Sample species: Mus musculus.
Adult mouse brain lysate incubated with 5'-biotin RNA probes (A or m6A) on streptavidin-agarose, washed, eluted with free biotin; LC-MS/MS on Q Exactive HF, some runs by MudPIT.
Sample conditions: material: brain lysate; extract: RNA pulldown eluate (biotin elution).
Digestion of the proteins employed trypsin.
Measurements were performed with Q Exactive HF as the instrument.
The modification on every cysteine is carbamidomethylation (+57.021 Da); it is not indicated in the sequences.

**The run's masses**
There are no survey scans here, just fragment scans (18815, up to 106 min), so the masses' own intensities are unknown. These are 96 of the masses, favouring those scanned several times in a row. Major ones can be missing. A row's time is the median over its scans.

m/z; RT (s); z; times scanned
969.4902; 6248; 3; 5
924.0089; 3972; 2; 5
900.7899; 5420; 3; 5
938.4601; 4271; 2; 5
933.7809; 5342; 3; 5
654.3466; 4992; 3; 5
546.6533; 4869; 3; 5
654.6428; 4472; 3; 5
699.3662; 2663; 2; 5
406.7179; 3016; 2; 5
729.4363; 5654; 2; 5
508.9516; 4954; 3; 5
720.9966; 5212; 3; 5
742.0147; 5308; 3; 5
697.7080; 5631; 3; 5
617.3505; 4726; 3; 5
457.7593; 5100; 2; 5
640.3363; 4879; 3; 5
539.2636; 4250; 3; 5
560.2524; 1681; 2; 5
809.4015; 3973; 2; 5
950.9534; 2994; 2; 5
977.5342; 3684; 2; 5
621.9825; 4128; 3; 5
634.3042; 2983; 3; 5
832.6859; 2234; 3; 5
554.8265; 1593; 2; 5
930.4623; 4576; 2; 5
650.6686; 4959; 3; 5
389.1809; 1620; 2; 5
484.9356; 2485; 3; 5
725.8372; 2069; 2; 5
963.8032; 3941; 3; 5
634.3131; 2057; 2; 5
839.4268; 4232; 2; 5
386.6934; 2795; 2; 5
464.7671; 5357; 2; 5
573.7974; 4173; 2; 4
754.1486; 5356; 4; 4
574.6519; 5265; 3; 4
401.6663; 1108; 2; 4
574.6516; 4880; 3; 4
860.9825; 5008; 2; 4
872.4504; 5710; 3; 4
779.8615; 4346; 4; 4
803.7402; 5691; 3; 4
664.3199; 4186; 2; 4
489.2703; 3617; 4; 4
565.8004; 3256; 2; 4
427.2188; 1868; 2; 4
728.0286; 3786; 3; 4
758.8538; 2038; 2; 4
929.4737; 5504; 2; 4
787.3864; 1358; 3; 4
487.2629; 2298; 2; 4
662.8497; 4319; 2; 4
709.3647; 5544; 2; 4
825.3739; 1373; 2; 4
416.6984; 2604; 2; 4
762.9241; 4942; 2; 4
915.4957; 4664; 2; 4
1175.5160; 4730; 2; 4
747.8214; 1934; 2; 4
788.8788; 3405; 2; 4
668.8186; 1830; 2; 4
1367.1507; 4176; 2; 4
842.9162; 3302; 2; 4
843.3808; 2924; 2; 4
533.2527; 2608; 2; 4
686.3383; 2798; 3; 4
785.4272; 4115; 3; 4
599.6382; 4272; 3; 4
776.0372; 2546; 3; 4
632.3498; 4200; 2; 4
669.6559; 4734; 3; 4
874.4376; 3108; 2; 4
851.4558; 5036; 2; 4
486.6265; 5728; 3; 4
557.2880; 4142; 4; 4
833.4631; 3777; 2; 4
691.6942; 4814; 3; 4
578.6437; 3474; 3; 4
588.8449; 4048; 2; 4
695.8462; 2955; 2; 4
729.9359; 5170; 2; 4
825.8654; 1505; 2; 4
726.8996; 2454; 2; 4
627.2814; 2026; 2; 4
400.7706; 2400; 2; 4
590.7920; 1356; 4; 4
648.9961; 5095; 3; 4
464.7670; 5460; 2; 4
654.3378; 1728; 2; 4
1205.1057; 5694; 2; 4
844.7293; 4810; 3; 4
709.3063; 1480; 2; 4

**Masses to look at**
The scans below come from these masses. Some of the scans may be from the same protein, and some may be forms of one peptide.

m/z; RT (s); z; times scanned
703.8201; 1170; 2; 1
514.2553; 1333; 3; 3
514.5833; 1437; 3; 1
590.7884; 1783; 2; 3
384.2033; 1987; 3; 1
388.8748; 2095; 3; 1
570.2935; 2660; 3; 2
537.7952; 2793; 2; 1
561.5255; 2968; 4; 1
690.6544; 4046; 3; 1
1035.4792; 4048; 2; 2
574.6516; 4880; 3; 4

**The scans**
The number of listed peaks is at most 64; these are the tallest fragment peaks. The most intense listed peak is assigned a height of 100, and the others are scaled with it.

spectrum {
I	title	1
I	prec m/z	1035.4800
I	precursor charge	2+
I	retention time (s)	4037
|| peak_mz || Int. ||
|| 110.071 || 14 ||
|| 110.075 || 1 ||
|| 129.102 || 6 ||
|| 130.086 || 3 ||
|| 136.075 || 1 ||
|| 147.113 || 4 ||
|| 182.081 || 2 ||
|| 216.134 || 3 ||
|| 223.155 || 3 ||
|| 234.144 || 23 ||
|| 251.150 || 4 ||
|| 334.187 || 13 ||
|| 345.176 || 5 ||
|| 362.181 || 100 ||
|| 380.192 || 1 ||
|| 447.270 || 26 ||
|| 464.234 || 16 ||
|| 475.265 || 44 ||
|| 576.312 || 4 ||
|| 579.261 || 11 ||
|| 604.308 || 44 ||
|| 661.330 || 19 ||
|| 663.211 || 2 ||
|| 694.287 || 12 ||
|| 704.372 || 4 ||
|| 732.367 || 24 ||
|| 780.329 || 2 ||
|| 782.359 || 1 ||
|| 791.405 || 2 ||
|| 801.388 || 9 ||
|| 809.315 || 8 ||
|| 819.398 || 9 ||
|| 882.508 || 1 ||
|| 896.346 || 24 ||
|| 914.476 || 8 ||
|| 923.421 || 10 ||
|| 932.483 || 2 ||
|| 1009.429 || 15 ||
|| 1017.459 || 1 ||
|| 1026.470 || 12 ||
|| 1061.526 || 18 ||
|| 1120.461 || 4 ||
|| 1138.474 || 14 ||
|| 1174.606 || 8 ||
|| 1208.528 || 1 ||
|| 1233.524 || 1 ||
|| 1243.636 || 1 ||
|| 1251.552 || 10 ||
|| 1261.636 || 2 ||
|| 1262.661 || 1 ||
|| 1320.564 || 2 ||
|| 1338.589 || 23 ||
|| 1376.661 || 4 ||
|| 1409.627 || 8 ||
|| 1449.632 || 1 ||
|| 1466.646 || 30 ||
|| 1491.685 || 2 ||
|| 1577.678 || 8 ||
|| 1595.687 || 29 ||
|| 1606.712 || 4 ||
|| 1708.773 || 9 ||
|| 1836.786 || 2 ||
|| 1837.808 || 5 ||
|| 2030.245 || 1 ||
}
Best candidate: (pyro)-QLHIEGASLELSDDDTESK 0.99
Source protein: Myosin-10 (Myh10, Q61879)
Assignments: 110.071 = imm H; 129.102 = y1-H2O; 130.086 = y1-NH3; 147.113 = y1; 216.134 = y2-H2O; 223.155 = int LH-CO; 234.144 = y2; 251.150 = int LH; 334.187 = a3; 345.176 = y3-H2O; 362.181 = b3; 380.192 = int HIE; 447.270 = a4; 464.234 = y4; 475.265 = b4; 576.312 = a5; 579.261 = y5; 604.308 = b5; 661.330 = b6; 694.287 = y6; 704.372 = a7; 732.367 = b7; 791.405 = a8; 801.388 = b8-H2O; 809.315 = y7; 819.398 = b8; 896.346 = y8; 914.476 = b9-H2O; 923.421 = y17++; 932.483 = b9; 1009.429 = y9; 1026.470 = prec-H2O++; 1061.526 = b10; 1120.461 = y10-H2O; 1138.474 = y10; 1174.606 = b11; 1243.636 = b12-H2O; 1251.552 = y11; 1261.636 = b12; 1338.589 = y12; 1376.661 = b13; 1409.627 = y13; 1449.632 = y14-NH3; 1466.646 = y14; 1491.685 = b14; 1577.678 = y15-H2O; 1595.687 = y15; 1606.712 = b15; 1708.773 = y16

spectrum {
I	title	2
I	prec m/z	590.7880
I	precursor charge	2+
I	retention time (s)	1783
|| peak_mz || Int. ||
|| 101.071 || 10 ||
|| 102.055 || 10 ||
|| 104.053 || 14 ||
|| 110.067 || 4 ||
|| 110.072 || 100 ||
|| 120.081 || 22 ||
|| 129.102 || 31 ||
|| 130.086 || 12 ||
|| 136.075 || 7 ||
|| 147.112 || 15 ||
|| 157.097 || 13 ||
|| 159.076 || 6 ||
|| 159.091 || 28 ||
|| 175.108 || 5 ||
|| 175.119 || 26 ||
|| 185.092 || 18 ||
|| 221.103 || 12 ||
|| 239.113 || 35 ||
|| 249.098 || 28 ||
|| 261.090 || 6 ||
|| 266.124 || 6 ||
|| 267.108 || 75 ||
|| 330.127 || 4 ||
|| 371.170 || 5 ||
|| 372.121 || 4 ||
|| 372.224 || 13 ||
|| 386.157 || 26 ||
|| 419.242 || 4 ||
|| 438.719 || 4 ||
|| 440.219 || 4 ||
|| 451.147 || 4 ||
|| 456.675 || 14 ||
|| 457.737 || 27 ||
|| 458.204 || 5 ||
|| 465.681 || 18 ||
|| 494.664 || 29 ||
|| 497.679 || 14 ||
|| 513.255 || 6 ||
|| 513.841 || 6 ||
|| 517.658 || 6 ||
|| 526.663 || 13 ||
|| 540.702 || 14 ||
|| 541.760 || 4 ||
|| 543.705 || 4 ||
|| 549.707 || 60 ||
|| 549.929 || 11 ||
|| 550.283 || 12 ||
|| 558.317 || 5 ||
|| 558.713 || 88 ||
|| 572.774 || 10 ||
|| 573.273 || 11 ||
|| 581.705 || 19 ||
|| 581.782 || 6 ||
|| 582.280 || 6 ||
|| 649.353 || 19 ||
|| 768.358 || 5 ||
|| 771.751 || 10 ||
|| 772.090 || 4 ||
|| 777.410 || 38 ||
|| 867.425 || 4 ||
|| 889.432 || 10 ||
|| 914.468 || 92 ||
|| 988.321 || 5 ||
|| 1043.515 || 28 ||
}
Best candidate: HEHQVMLMR 0.99
Source protein: Non-POU domain-containing octamer-binding protein (Nono, Q99K48)
Assignments: 101.071 = imm Q; 102.055 = imm E; 104.053 = imm M; 110.072 = imm H; 175.119 = y1; 239.113 = a2; 249.098 = b2-H2O; 266.124 = int HQ; 267.108 = b2; 386.157 = b3-H2O; 419.242 = y3; 457.737 = y7++; 513.255 = y8-H2O++; 550.283 = y4; 581.782 = prec-H2O++; 582.280 = prec-NH3++; 649.353 = y5; 777.410 = y6; 914.468 = y7; 1043.515 = y8

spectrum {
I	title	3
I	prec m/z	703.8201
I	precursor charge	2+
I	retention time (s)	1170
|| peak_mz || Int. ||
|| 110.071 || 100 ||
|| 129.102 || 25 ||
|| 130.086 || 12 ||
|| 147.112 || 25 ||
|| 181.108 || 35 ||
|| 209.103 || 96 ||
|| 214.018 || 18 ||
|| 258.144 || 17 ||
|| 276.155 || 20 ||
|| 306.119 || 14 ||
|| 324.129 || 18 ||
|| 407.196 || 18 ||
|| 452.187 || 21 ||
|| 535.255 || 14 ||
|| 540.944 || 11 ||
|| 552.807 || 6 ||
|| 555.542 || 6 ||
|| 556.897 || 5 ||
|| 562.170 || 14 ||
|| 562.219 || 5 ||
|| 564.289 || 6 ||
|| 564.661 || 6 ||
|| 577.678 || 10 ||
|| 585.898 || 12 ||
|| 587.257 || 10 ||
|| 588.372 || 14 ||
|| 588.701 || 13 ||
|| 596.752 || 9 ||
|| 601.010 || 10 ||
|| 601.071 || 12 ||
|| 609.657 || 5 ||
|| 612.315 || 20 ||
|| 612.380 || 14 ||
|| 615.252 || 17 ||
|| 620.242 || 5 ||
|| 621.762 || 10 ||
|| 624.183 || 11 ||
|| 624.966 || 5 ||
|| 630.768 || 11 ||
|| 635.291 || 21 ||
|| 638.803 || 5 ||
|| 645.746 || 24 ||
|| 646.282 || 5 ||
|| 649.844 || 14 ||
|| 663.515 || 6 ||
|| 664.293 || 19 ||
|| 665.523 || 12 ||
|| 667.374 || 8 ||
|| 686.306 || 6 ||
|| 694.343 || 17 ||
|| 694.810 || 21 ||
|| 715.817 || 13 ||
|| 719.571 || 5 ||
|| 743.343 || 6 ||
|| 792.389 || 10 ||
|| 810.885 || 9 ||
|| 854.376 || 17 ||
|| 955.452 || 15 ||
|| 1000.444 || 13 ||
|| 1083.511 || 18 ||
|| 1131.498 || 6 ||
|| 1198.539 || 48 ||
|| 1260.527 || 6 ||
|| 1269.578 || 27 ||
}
Best candidate: HADQYKEQMEK 0.99
Source protein: Myosin-10 (Myh10, Q61879)
Assignments: 110.071 = imm H; 129.102 = y1-H2O; 130.086 = y1-NH3; 147.112 = y1; 181.108 = a2; 209.103 = b2; 258.144 = y2-H2O; 276.155 = y2; 306.119 = b3-H2O; 324.129 = b3; 407.196 = y3; 452.187 = b4; 535.255 = y4; 587.257 = a5; 615.252 = b5; 621.762 = b10-H2O++; 630.768 = b10++; 635.291 = y10++; 646.282 = y5-H2O; 664.293 = y5; 694.810 = prec-H2O++; 743.343 = b6; 792.389 = y6; 854.376 = b7-H2O; 955.452 = y7; 1000.444 = b8; 1083.511 = y8; 1198.539 = y9; 1260.527 = b10; 1269.578 = y10

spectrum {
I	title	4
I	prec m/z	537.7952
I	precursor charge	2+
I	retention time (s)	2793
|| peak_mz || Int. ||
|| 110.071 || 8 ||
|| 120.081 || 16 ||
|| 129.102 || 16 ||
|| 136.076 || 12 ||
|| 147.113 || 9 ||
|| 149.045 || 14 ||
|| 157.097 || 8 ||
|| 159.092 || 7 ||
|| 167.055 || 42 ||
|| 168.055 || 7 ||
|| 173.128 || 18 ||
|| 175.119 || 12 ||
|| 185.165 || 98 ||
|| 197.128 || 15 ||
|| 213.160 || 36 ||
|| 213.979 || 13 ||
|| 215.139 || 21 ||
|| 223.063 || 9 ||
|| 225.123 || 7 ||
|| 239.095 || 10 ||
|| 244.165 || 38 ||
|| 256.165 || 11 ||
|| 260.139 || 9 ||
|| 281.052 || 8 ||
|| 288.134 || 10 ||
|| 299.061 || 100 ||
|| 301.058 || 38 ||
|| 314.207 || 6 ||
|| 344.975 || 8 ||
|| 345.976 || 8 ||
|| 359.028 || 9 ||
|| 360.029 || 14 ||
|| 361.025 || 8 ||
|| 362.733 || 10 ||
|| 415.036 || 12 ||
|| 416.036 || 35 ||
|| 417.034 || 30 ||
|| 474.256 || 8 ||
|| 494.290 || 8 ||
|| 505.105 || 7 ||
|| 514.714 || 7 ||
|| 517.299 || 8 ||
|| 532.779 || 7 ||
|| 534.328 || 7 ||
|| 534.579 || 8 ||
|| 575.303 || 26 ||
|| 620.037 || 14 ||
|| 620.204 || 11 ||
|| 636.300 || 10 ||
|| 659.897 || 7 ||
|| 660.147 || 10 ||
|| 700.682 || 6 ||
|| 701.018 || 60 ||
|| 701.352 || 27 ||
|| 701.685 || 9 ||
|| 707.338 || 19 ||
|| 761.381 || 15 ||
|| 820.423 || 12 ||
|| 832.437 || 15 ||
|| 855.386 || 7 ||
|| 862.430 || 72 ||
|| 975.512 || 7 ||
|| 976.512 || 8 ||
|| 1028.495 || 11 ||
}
Best candidate: VITWTTEPK 0.99
Source protein: CLIP-associating protein 2 (Clasp2, Q8BRT1)
Assignments: 129.102 = y1-H2O; 147.113 = y1; 159.092 = imm W; 185.165 = a2; 213.160 = b2; 244.165 = y2; 314.207 = b3; 474.256 = y4; 575.303 = y5; 761.381 = y6; 862.430 = y7; 975.512 = y8; 976.512 = y8 isotope

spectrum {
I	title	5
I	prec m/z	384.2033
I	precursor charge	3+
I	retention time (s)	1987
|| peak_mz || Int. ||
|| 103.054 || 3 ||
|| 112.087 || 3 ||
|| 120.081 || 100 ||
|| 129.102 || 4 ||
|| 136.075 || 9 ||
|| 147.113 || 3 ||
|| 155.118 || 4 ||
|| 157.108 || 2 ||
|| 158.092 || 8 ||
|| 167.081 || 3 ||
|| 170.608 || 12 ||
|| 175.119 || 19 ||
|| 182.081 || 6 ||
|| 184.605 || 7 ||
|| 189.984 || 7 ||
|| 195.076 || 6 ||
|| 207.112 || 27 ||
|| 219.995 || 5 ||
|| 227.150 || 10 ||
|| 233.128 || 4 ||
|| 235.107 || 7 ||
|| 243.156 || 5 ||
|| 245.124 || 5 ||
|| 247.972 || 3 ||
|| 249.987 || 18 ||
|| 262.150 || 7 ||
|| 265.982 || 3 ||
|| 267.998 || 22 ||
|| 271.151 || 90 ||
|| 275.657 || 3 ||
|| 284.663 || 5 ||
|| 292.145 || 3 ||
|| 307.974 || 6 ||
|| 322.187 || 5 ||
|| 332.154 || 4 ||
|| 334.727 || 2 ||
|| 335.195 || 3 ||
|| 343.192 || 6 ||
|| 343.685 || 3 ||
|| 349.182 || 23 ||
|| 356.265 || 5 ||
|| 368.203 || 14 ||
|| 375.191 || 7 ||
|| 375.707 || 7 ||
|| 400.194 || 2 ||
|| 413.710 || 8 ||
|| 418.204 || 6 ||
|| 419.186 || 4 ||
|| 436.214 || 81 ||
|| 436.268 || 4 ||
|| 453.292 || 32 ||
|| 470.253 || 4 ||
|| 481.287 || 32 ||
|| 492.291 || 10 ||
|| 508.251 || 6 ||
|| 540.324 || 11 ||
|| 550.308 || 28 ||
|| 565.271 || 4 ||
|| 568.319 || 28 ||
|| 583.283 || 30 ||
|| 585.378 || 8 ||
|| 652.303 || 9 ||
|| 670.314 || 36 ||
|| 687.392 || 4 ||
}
Best candidate: RGGPISFSSSR 0.99
Source protein: Myosin-10 (Myh10, Q61879)
Assignments: 112.087 = imm R-NH3; 120.081 = imm F; 157.108 = y1-H2O; 158.092 = y1-NH3; 175.119 = y1; 184.605 = b4++; 207.112 = int SF-CO; 235.107 = int SF; 243.156 = a3; 245.124 = y2-NH3; 262.150 = y2; 271.151 = b3; 275.657 = b6-H2O++; 284.663 = b6++; 292.145 = y5++; 332.154 = y3-NH3; 349.182 = y3; 368.203 = b4; 418.204 = y4-H2O; 419.186 = y4-NH3; 436.214 = y4; 453.292 = a5; 481.287 = b5; 540.324 = a6; 550.308 = b6-H2O; 565.271 = y5-H2O; 568.319 = b6; 583.283 = y5; 652.303 = y6-H2O; 670.314 = y6

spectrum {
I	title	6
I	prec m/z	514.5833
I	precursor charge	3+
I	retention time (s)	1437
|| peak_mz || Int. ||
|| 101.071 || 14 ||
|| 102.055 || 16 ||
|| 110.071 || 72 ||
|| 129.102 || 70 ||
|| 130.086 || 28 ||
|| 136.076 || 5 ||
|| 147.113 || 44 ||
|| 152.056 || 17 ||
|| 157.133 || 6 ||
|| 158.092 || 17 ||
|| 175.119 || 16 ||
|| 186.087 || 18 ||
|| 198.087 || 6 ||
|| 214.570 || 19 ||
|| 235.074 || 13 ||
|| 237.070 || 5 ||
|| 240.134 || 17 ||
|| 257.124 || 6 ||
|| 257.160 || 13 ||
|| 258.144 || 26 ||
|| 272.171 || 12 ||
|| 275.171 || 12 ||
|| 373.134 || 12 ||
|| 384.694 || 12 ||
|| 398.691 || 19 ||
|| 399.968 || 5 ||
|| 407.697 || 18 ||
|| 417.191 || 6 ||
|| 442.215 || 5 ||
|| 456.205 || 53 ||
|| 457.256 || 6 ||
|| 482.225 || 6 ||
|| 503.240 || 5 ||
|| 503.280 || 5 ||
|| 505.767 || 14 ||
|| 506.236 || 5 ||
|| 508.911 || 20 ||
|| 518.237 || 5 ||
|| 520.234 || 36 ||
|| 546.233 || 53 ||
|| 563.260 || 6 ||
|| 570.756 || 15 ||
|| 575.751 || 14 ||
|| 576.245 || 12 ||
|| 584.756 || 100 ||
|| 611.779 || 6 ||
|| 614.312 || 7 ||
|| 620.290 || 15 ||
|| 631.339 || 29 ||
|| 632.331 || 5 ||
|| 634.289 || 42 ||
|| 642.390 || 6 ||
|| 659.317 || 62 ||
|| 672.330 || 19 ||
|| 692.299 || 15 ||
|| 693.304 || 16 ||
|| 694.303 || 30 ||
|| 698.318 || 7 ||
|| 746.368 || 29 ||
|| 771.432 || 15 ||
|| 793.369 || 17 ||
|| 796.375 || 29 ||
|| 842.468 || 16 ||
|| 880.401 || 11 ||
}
Best candidate: RMEELHN(deam)QEVQK 0.98
Source protein: Non-POU domain-containing octamer-binding protein (Nono, Q99K48)
Assignments: 101.071 = imm Q; 102.055 = imm E; 110.071 = imm H; 129.102 = y1-H2O; 130.086 = y1-NH3; 147.113 = y1; 257.160 = y2-H2O; 258.144 = y2-NH3; 275.171 = y2; 373.134 = int N(deam)QE; 398.691 = b6++; 417.191 = b3; 442.215 = y7++; 456.205 = b7++; 503.280 = y4; 508.911 = prec-NH3+++; 518.237 = a4; 520.234 = b8++; 546.233 = b4; 575.751 = b9-H2O++; 576.245 = b9-NH3++; 584.756 = b9++; 614.312 = y5-NH3; 631.339 = y5; 634.289 = b10++; 659.317 = b5; 698.318 = b11++; 746.368 = y6; 796.375 = b6

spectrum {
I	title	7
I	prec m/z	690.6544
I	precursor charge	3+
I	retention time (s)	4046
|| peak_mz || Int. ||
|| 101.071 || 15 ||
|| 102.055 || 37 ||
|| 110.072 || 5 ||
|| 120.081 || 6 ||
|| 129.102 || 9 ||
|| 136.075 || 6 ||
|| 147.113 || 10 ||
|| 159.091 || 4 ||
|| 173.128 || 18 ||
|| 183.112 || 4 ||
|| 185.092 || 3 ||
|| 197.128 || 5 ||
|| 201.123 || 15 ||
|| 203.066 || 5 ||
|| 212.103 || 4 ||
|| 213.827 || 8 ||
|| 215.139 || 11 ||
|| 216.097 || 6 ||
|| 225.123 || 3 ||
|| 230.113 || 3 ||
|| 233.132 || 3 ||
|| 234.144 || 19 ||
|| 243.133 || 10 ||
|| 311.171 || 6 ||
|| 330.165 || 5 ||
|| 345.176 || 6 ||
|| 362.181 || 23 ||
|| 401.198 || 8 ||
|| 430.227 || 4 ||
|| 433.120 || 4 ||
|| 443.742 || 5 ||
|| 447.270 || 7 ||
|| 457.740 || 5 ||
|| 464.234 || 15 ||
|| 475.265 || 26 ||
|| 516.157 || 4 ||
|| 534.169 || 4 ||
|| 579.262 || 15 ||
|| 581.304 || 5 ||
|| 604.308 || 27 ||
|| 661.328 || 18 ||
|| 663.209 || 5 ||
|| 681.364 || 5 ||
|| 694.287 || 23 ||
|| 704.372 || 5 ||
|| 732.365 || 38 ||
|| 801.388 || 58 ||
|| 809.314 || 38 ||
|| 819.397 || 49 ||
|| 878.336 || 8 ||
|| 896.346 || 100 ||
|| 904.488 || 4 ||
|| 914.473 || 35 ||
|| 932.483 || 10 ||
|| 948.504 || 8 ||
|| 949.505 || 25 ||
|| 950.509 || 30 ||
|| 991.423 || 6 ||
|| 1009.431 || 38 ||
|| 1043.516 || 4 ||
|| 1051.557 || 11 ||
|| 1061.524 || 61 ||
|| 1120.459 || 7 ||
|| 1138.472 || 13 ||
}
The same neutral mass as scan 1, at another charge and at about the same time. Recurring here: scan 1's y2, y4, y5, y6, y7, y8, y9 and y10.
Best candidate: (pyro)-QLHIEGASLELSDDDTESK 0.99
Source protein: Myosin-10 (Myh10, Q61879)
Assignments: 101.071 = imm Q; 102.055 = imm E; 110.072 = imm H; 129.102 = y1-H2O; 147.113 = y1; 173.128 = int SL-CO; 183.112 = int SL-H2O; 197.128 = a2; 201.123 = int SL; 203.066 = int SD; 215.139 = int IE-CO; 216.097 = int GAS; 225.123 = b2; 234.144 = y2; 243.133 = int IE; 330.165 = int SLE; 345.176 = y3-H2O; 362.181 = b3; 401.198 = b8-H2O++; 433.120 = int SDDD; 447.270 = a4; 457.740 = b9-H2O++; 464.234 = y4; 475.265 = b4; 579.262 = y5; 604.308 = b5; 661.328 = b6; 694.287 = y6; 704.372 = a7; 732.365 = b7; 801.388 = b8-H2O; 809.314 = y7; 819.397 = b8; 878.336 = y8-H2O; 896.346 = y8; 904.488 = a9; 914.473 = b9-H2O; 932.483 = b9; 991.423 = y9-H2O; 1009.431 = y9; 1043.516 = b10-H2O; 1061.524 = b10; 1120.459 = y10-H2O; 1138.472 = y10

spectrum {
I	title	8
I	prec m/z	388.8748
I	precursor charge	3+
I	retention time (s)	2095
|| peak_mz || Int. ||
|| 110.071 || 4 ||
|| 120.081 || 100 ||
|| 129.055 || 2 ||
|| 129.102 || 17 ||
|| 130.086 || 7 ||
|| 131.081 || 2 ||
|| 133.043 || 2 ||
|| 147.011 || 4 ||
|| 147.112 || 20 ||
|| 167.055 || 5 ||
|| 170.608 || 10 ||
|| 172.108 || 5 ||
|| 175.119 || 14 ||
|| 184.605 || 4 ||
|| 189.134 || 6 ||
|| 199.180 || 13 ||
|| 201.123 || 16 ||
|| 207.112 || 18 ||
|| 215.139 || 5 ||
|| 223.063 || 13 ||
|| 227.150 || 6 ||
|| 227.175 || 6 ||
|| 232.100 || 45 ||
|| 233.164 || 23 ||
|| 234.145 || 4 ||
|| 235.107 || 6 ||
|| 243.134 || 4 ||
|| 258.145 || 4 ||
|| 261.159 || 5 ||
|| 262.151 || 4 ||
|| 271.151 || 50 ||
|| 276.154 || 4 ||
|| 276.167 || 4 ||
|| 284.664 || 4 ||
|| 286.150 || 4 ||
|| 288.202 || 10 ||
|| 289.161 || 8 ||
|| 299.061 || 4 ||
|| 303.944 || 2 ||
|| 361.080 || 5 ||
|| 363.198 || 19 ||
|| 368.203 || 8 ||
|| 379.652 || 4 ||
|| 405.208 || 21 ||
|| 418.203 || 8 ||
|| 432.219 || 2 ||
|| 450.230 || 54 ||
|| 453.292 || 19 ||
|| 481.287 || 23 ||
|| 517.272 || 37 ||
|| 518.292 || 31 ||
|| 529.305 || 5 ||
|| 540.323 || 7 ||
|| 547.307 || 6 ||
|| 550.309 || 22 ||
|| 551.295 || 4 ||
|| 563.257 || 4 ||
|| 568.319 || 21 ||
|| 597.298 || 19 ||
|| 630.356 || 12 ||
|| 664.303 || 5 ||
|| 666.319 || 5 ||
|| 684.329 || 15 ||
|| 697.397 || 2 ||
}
Against scan 5, this peptide measures about 14.01 Da heavier. Recurring here: scan 5's b3, b4, b4++, b5, b6 and b6++. Moved by the same mass: that scan's y1 to 189.134, y2 to 276.167, y3 to 363.198, y4 to 450.230, y5 to 597.298.
Best candidate: RGGPISFSSSR(me) 0.90
Source protein: Myosin-10 (Myh10, Q61879)
Assignments: 120.081 = imm F; 172.108 = y1-NH3; 184.605 = b4++; 189.134 = y1; 201.123 = int IS; 207.112 = int SF-CO; 235.107 = int SF; 271.151 = b3; 276.167 = y2; 284.664 = b6++; 363.198 = y3; 368.203 = b4; 432.219 = y4-H2O; 450.230 = y4; 453.292 = a5; 481.287 = b5; 540.323 = a6; 550.309 = b6-H2O; 551.295 = b6-NH3; 568.319 = b6; 597.298 = y5; 666.319 = y6-H2O; 684.329 = y6

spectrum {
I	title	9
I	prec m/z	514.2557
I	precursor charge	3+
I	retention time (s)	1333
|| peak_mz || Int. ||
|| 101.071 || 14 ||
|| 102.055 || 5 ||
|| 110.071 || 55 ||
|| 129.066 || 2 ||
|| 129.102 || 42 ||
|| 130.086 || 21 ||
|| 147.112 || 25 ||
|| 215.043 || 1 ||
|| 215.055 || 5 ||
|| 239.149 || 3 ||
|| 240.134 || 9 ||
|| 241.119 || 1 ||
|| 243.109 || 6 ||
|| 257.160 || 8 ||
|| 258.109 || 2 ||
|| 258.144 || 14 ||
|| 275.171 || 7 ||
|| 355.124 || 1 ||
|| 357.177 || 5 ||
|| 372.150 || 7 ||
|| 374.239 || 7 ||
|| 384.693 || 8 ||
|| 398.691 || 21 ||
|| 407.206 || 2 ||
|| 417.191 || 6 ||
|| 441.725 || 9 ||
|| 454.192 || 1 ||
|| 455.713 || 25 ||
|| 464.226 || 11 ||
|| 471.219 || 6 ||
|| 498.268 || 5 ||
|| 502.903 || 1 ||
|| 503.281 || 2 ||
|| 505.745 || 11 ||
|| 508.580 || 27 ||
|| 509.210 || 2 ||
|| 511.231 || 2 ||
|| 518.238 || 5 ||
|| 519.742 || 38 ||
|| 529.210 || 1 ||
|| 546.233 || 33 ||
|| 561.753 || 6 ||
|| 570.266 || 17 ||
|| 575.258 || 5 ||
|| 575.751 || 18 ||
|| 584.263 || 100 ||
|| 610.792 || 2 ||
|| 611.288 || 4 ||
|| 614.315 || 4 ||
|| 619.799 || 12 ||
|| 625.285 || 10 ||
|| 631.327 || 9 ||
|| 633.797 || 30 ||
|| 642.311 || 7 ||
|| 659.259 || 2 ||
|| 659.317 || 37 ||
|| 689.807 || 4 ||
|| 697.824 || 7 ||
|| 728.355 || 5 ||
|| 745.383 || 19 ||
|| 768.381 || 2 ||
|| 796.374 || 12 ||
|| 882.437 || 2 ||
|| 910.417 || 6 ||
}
Compared with scan 6, this peptide measures about 0.98 Da lighter. The peaks in common include that scan's b3, b4, b5, b6, b6++, y1, y2 and y4. Shifted by that mass, divided by the ion's charge: scan 6's b7++ to 455.713, b8++ to 519.742, b9++ to 584.263, b10++ to 633.797, b11++ to 697.824.
Best candidate: RMEELHNQEVQK 0.99
Source protein: Non-POU domain-containing octamer-binding protein (Nono, Q99K48)
Assignments: 101.071 = imm Q; 102.055 = imm E; 110.071 = imm H; 129.102 = y1-H2O; 130.086 = y1-NH3; 147.112 = y1; 243.109 = int NQ; 257.160 = y2-H2O; 258.109 = int QE; 258.144 = y2-NH3; 275.171 = y2; 357.177 = int QEV; 372.150 = int NQE; 374.239 = y3; 398.691 = b6++; 417.191 = b3; 441.725 = y7++; 455.713 = b7++; 471.219 = int NQEV; 498.268 = y8++; 503.281 = y4; 508.580 = prec-NH3+++; 509.210 = int HNQE; 511.231 = b8-NH3++; 518.238 = a4; 519.742 = b8++; 529.210 = b4-NH3; 546.233 = b4; 575.258 = b9-H2O++; 575.751 = b9-NH3++; 584.263 = b9++; 614.315 = y5-NH3; 625.285 = b10-NH3++; 631.327 = a5; 633.797 = b10++; 659.317 = b5; 697.824 = b11++; 728.355 = y6-NH3; 745.383 = y6; 768.381 = a6; 796.374 = b6; 882.437 = y7; 910.417 = b7

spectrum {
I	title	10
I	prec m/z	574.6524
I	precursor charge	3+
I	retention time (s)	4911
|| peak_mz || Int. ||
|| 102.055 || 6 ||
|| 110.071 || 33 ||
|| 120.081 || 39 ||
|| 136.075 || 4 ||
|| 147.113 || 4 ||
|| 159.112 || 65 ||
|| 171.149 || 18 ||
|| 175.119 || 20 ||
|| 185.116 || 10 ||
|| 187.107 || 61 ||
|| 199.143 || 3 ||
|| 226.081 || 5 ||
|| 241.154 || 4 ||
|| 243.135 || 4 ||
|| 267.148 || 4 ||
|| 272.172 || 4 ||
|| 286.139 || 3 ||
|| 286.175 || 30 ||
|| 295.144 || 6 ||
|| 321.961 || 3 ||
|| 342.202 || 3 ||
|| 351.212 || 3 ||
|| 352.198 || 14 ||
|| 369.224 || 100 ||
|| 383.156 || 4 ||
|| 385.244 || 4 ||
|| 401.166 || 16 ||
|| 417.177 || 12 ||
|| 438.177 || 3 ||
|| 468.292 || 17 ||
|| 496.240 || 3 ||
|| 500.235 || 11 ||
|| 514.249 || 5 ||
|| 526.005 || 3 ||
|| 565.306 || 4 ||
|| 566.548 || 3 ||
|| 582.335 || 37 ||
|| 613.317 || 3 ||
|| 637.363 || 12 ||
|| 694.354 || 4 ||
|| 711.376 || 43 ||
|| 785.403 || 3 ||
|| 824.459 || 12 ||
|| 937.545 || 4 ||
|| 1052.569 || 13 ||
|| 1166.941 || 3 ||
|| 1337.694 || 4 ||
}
Best candidate: not identified

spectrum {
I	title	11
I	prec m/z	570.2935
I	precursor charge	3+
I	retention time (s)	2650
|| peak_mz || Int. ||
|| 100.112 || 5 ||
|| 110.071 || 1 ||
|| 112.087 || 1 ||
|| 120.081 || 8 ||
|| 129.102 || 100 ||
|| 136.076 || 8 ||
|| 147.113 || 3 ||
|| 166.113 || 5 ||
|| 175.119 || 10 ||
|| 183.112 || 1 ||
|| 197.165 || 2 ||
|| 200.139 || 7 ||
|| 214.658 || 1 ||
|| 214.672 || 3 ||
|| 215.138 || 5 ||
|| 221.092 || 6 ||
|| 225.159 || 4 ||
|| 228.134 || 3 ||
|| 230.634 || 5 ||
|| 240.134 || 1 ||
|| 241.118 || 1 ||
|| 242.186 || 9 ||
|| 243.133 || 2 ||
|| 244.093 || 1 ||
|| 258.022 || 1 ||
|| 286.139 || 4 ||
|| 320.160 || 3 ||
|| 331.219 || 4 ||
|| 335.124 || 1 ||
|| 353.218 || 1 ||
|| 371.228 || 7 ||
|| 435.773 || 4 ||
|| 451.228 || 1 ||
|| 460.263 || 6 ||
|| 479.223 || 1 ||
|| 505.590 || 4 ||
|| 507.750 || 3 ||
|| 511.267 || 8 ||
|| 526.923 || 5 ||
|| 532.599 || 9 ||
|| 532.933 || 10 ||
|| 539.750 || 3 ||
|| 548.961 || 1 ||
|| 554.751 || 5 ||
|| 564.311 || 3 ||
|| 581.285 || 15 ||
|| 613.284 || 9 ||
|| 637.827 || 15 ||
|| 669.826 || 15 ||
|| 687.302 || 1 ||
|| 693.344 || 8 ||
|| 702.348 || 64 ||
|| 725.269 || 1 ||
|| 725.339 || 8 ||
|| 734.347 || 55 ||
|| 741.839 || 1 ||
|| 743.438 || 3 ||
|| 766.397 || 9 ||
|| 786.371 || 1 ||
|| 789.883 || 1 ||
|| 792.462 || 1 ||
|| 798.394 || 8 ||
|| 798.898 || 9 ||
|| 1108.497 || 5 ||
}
Best candidate: LKEIFM(ox)QVEDERR 0.99
Source protein: Myosin-10 (Myh10, Q61879)
Assignments: 112.087 = imm R-NH3; 120.081 = imm F; 166.113 = y2++; 175.119 = y1; 225.159 = b2-NH3; 230.634 = y3++; 242.186 = b2; 331.219 = y2; 353.218 = b3-H2O; 371.228 = b3; 460.263 = y3; 507.750 = y8-CH4SO++; 532.599 = y12+++; 532.933 = y12+++ isotope; 539.750 = y8++; 548.961 = prec-CH4SO+++; 581.285 = y9-CH4SO++; 613.284 = y9++; 637.827 = y10-CH4SO++; 669.826 = y10++; 687.302 = y5-NH3; 702.348 = y11-CH4SO++; 725.339 = y11-H2O++; 734.347 = y11++; 766.397 = y12-CH4SO++; 786.371 = y6-NH3; 789.883 = y12-NH3++; 798.394 = y12++; 798.898 = y12++ isotope

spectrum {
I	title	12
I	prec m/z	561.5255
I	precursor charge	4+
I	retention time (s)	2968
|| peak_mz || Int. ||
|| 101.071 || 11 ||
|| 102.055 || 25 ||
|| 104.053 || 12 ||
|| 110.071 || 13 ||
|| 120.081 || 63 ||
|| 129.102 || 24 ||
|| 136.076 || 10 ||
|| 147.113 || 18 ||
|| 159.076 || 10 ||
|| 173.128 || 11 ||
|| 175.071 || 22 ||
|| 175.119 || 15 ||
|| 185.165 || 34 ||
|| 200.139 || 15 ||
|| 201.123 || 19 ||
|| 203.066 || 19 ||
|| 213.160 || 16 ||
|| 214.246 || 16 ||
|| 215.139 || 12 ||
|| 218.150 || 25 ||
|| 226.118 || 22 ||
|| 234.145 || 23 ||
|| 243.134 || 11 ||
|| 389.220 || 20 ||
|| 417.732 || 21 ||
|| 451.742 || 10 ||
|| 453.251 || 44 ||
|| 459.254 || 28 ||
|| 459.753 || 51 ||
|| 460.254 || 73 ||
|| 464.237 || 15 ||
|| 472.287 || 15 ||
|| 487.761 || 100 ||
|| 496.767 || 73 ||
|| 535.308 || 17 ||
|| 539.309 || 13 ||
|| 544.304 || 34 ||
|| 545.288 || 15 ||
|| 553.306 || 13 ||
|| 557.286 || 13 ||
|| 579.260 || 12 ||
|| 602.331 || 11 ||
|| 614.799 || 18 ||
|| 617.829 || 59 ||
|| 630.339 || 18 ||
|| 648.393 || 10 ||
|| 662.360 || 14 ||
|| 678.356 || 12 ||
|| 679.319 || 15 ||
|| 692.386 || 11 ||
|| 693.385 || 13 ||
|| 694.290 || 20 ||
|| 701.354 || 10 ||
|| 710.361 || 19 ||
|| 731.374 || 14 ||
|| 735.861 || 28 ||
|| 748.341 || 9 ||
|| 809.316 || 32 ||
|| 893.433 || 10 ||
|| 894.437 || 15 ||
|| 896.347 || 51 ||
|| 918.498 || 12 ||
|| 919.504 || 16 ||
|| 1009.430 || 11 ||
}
Against scan 1, the neutral mass is about 173.13 Da heavier. The peaks in common include scan 1's y1, y2, y4, y5, y6, y7, y8 and y9. Shifted by that mass: that scan's b3 to 535.308 (b4 here), b4 to 648.393 (b5 here).
Best candidate: RQLHIEGASLELSDDDTESK 0.99
Source protein: Myosin-10 (Myh10, Q61879)
Assignments: 101.071 = imm Q; 102.055 = imm E; 110.071 = imm H; 129.102 = y1-H2O; 147.113 = y1; 159.076 = int AS; 173.128 = int SL-CO; 175.071 = int SD-CO; 201.123 = int SL; 203.066 = int SD; 215.139 = int IE-CO; 234.145 = y2; 243.134 = int IE; 389.220 = b6++; 417.732 = b7++; 453.251 = b8++; 464.237 = y4; 487.761 = b9-H2O++; 496.767 = b9++; 535.308 = b4; 544.304 = b10-H2O++; 553.306 = b10++; 579.260 = y5; 617.829 = b11++; 648.393 = b5; 694.290 = y6; 809.316 = y7; 896.347 = y8; 1009.430 = y9

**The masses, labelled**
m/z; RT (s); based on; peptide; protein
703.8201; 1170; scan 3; HADQYKEQMEK; Myh10
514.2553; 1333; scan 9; RMEELHNQEVQK; Nono
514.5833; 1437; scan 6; RMEELHN(deam)QEVQK; Nono
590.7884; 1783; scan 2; HEHQVMLMR; Nono
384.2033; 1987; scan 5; RGGPISFSSSR; Myh10
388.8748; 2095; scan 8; RGGPISFSSSR(me); Myh10
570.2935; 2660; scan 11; LKEIFM(ox)QVEDERR; Myh10
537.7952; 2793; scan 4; VITWTTEPK; Clasp2
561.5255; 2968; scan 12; RQLHIEGASLELSDDDTESK; Myh10
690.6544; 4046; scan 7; (pyro)-QLHIEGASLELSDDDTESK; Myh10
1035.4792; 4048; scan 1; (pyro)-QLHIEGASLELSDDDTESK; Myh10
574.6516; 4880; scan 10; unknown; -

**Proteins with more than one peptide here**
- Scans 1, 3, 5, 7, 8, 11 and 12: 5 peptides of Myosin-10 (Myh10, Q61879). These scans cover residues 1851-1874, 1930-1940 and 1944-1963 of its 1976 residues.
- Scans 2, 6 and 9: 2 peptides of Non-POU domain-containing octamer-binding protein (Nono, Q99K48). These scans cover residues 307-315 and 327-338 of its 473 residues.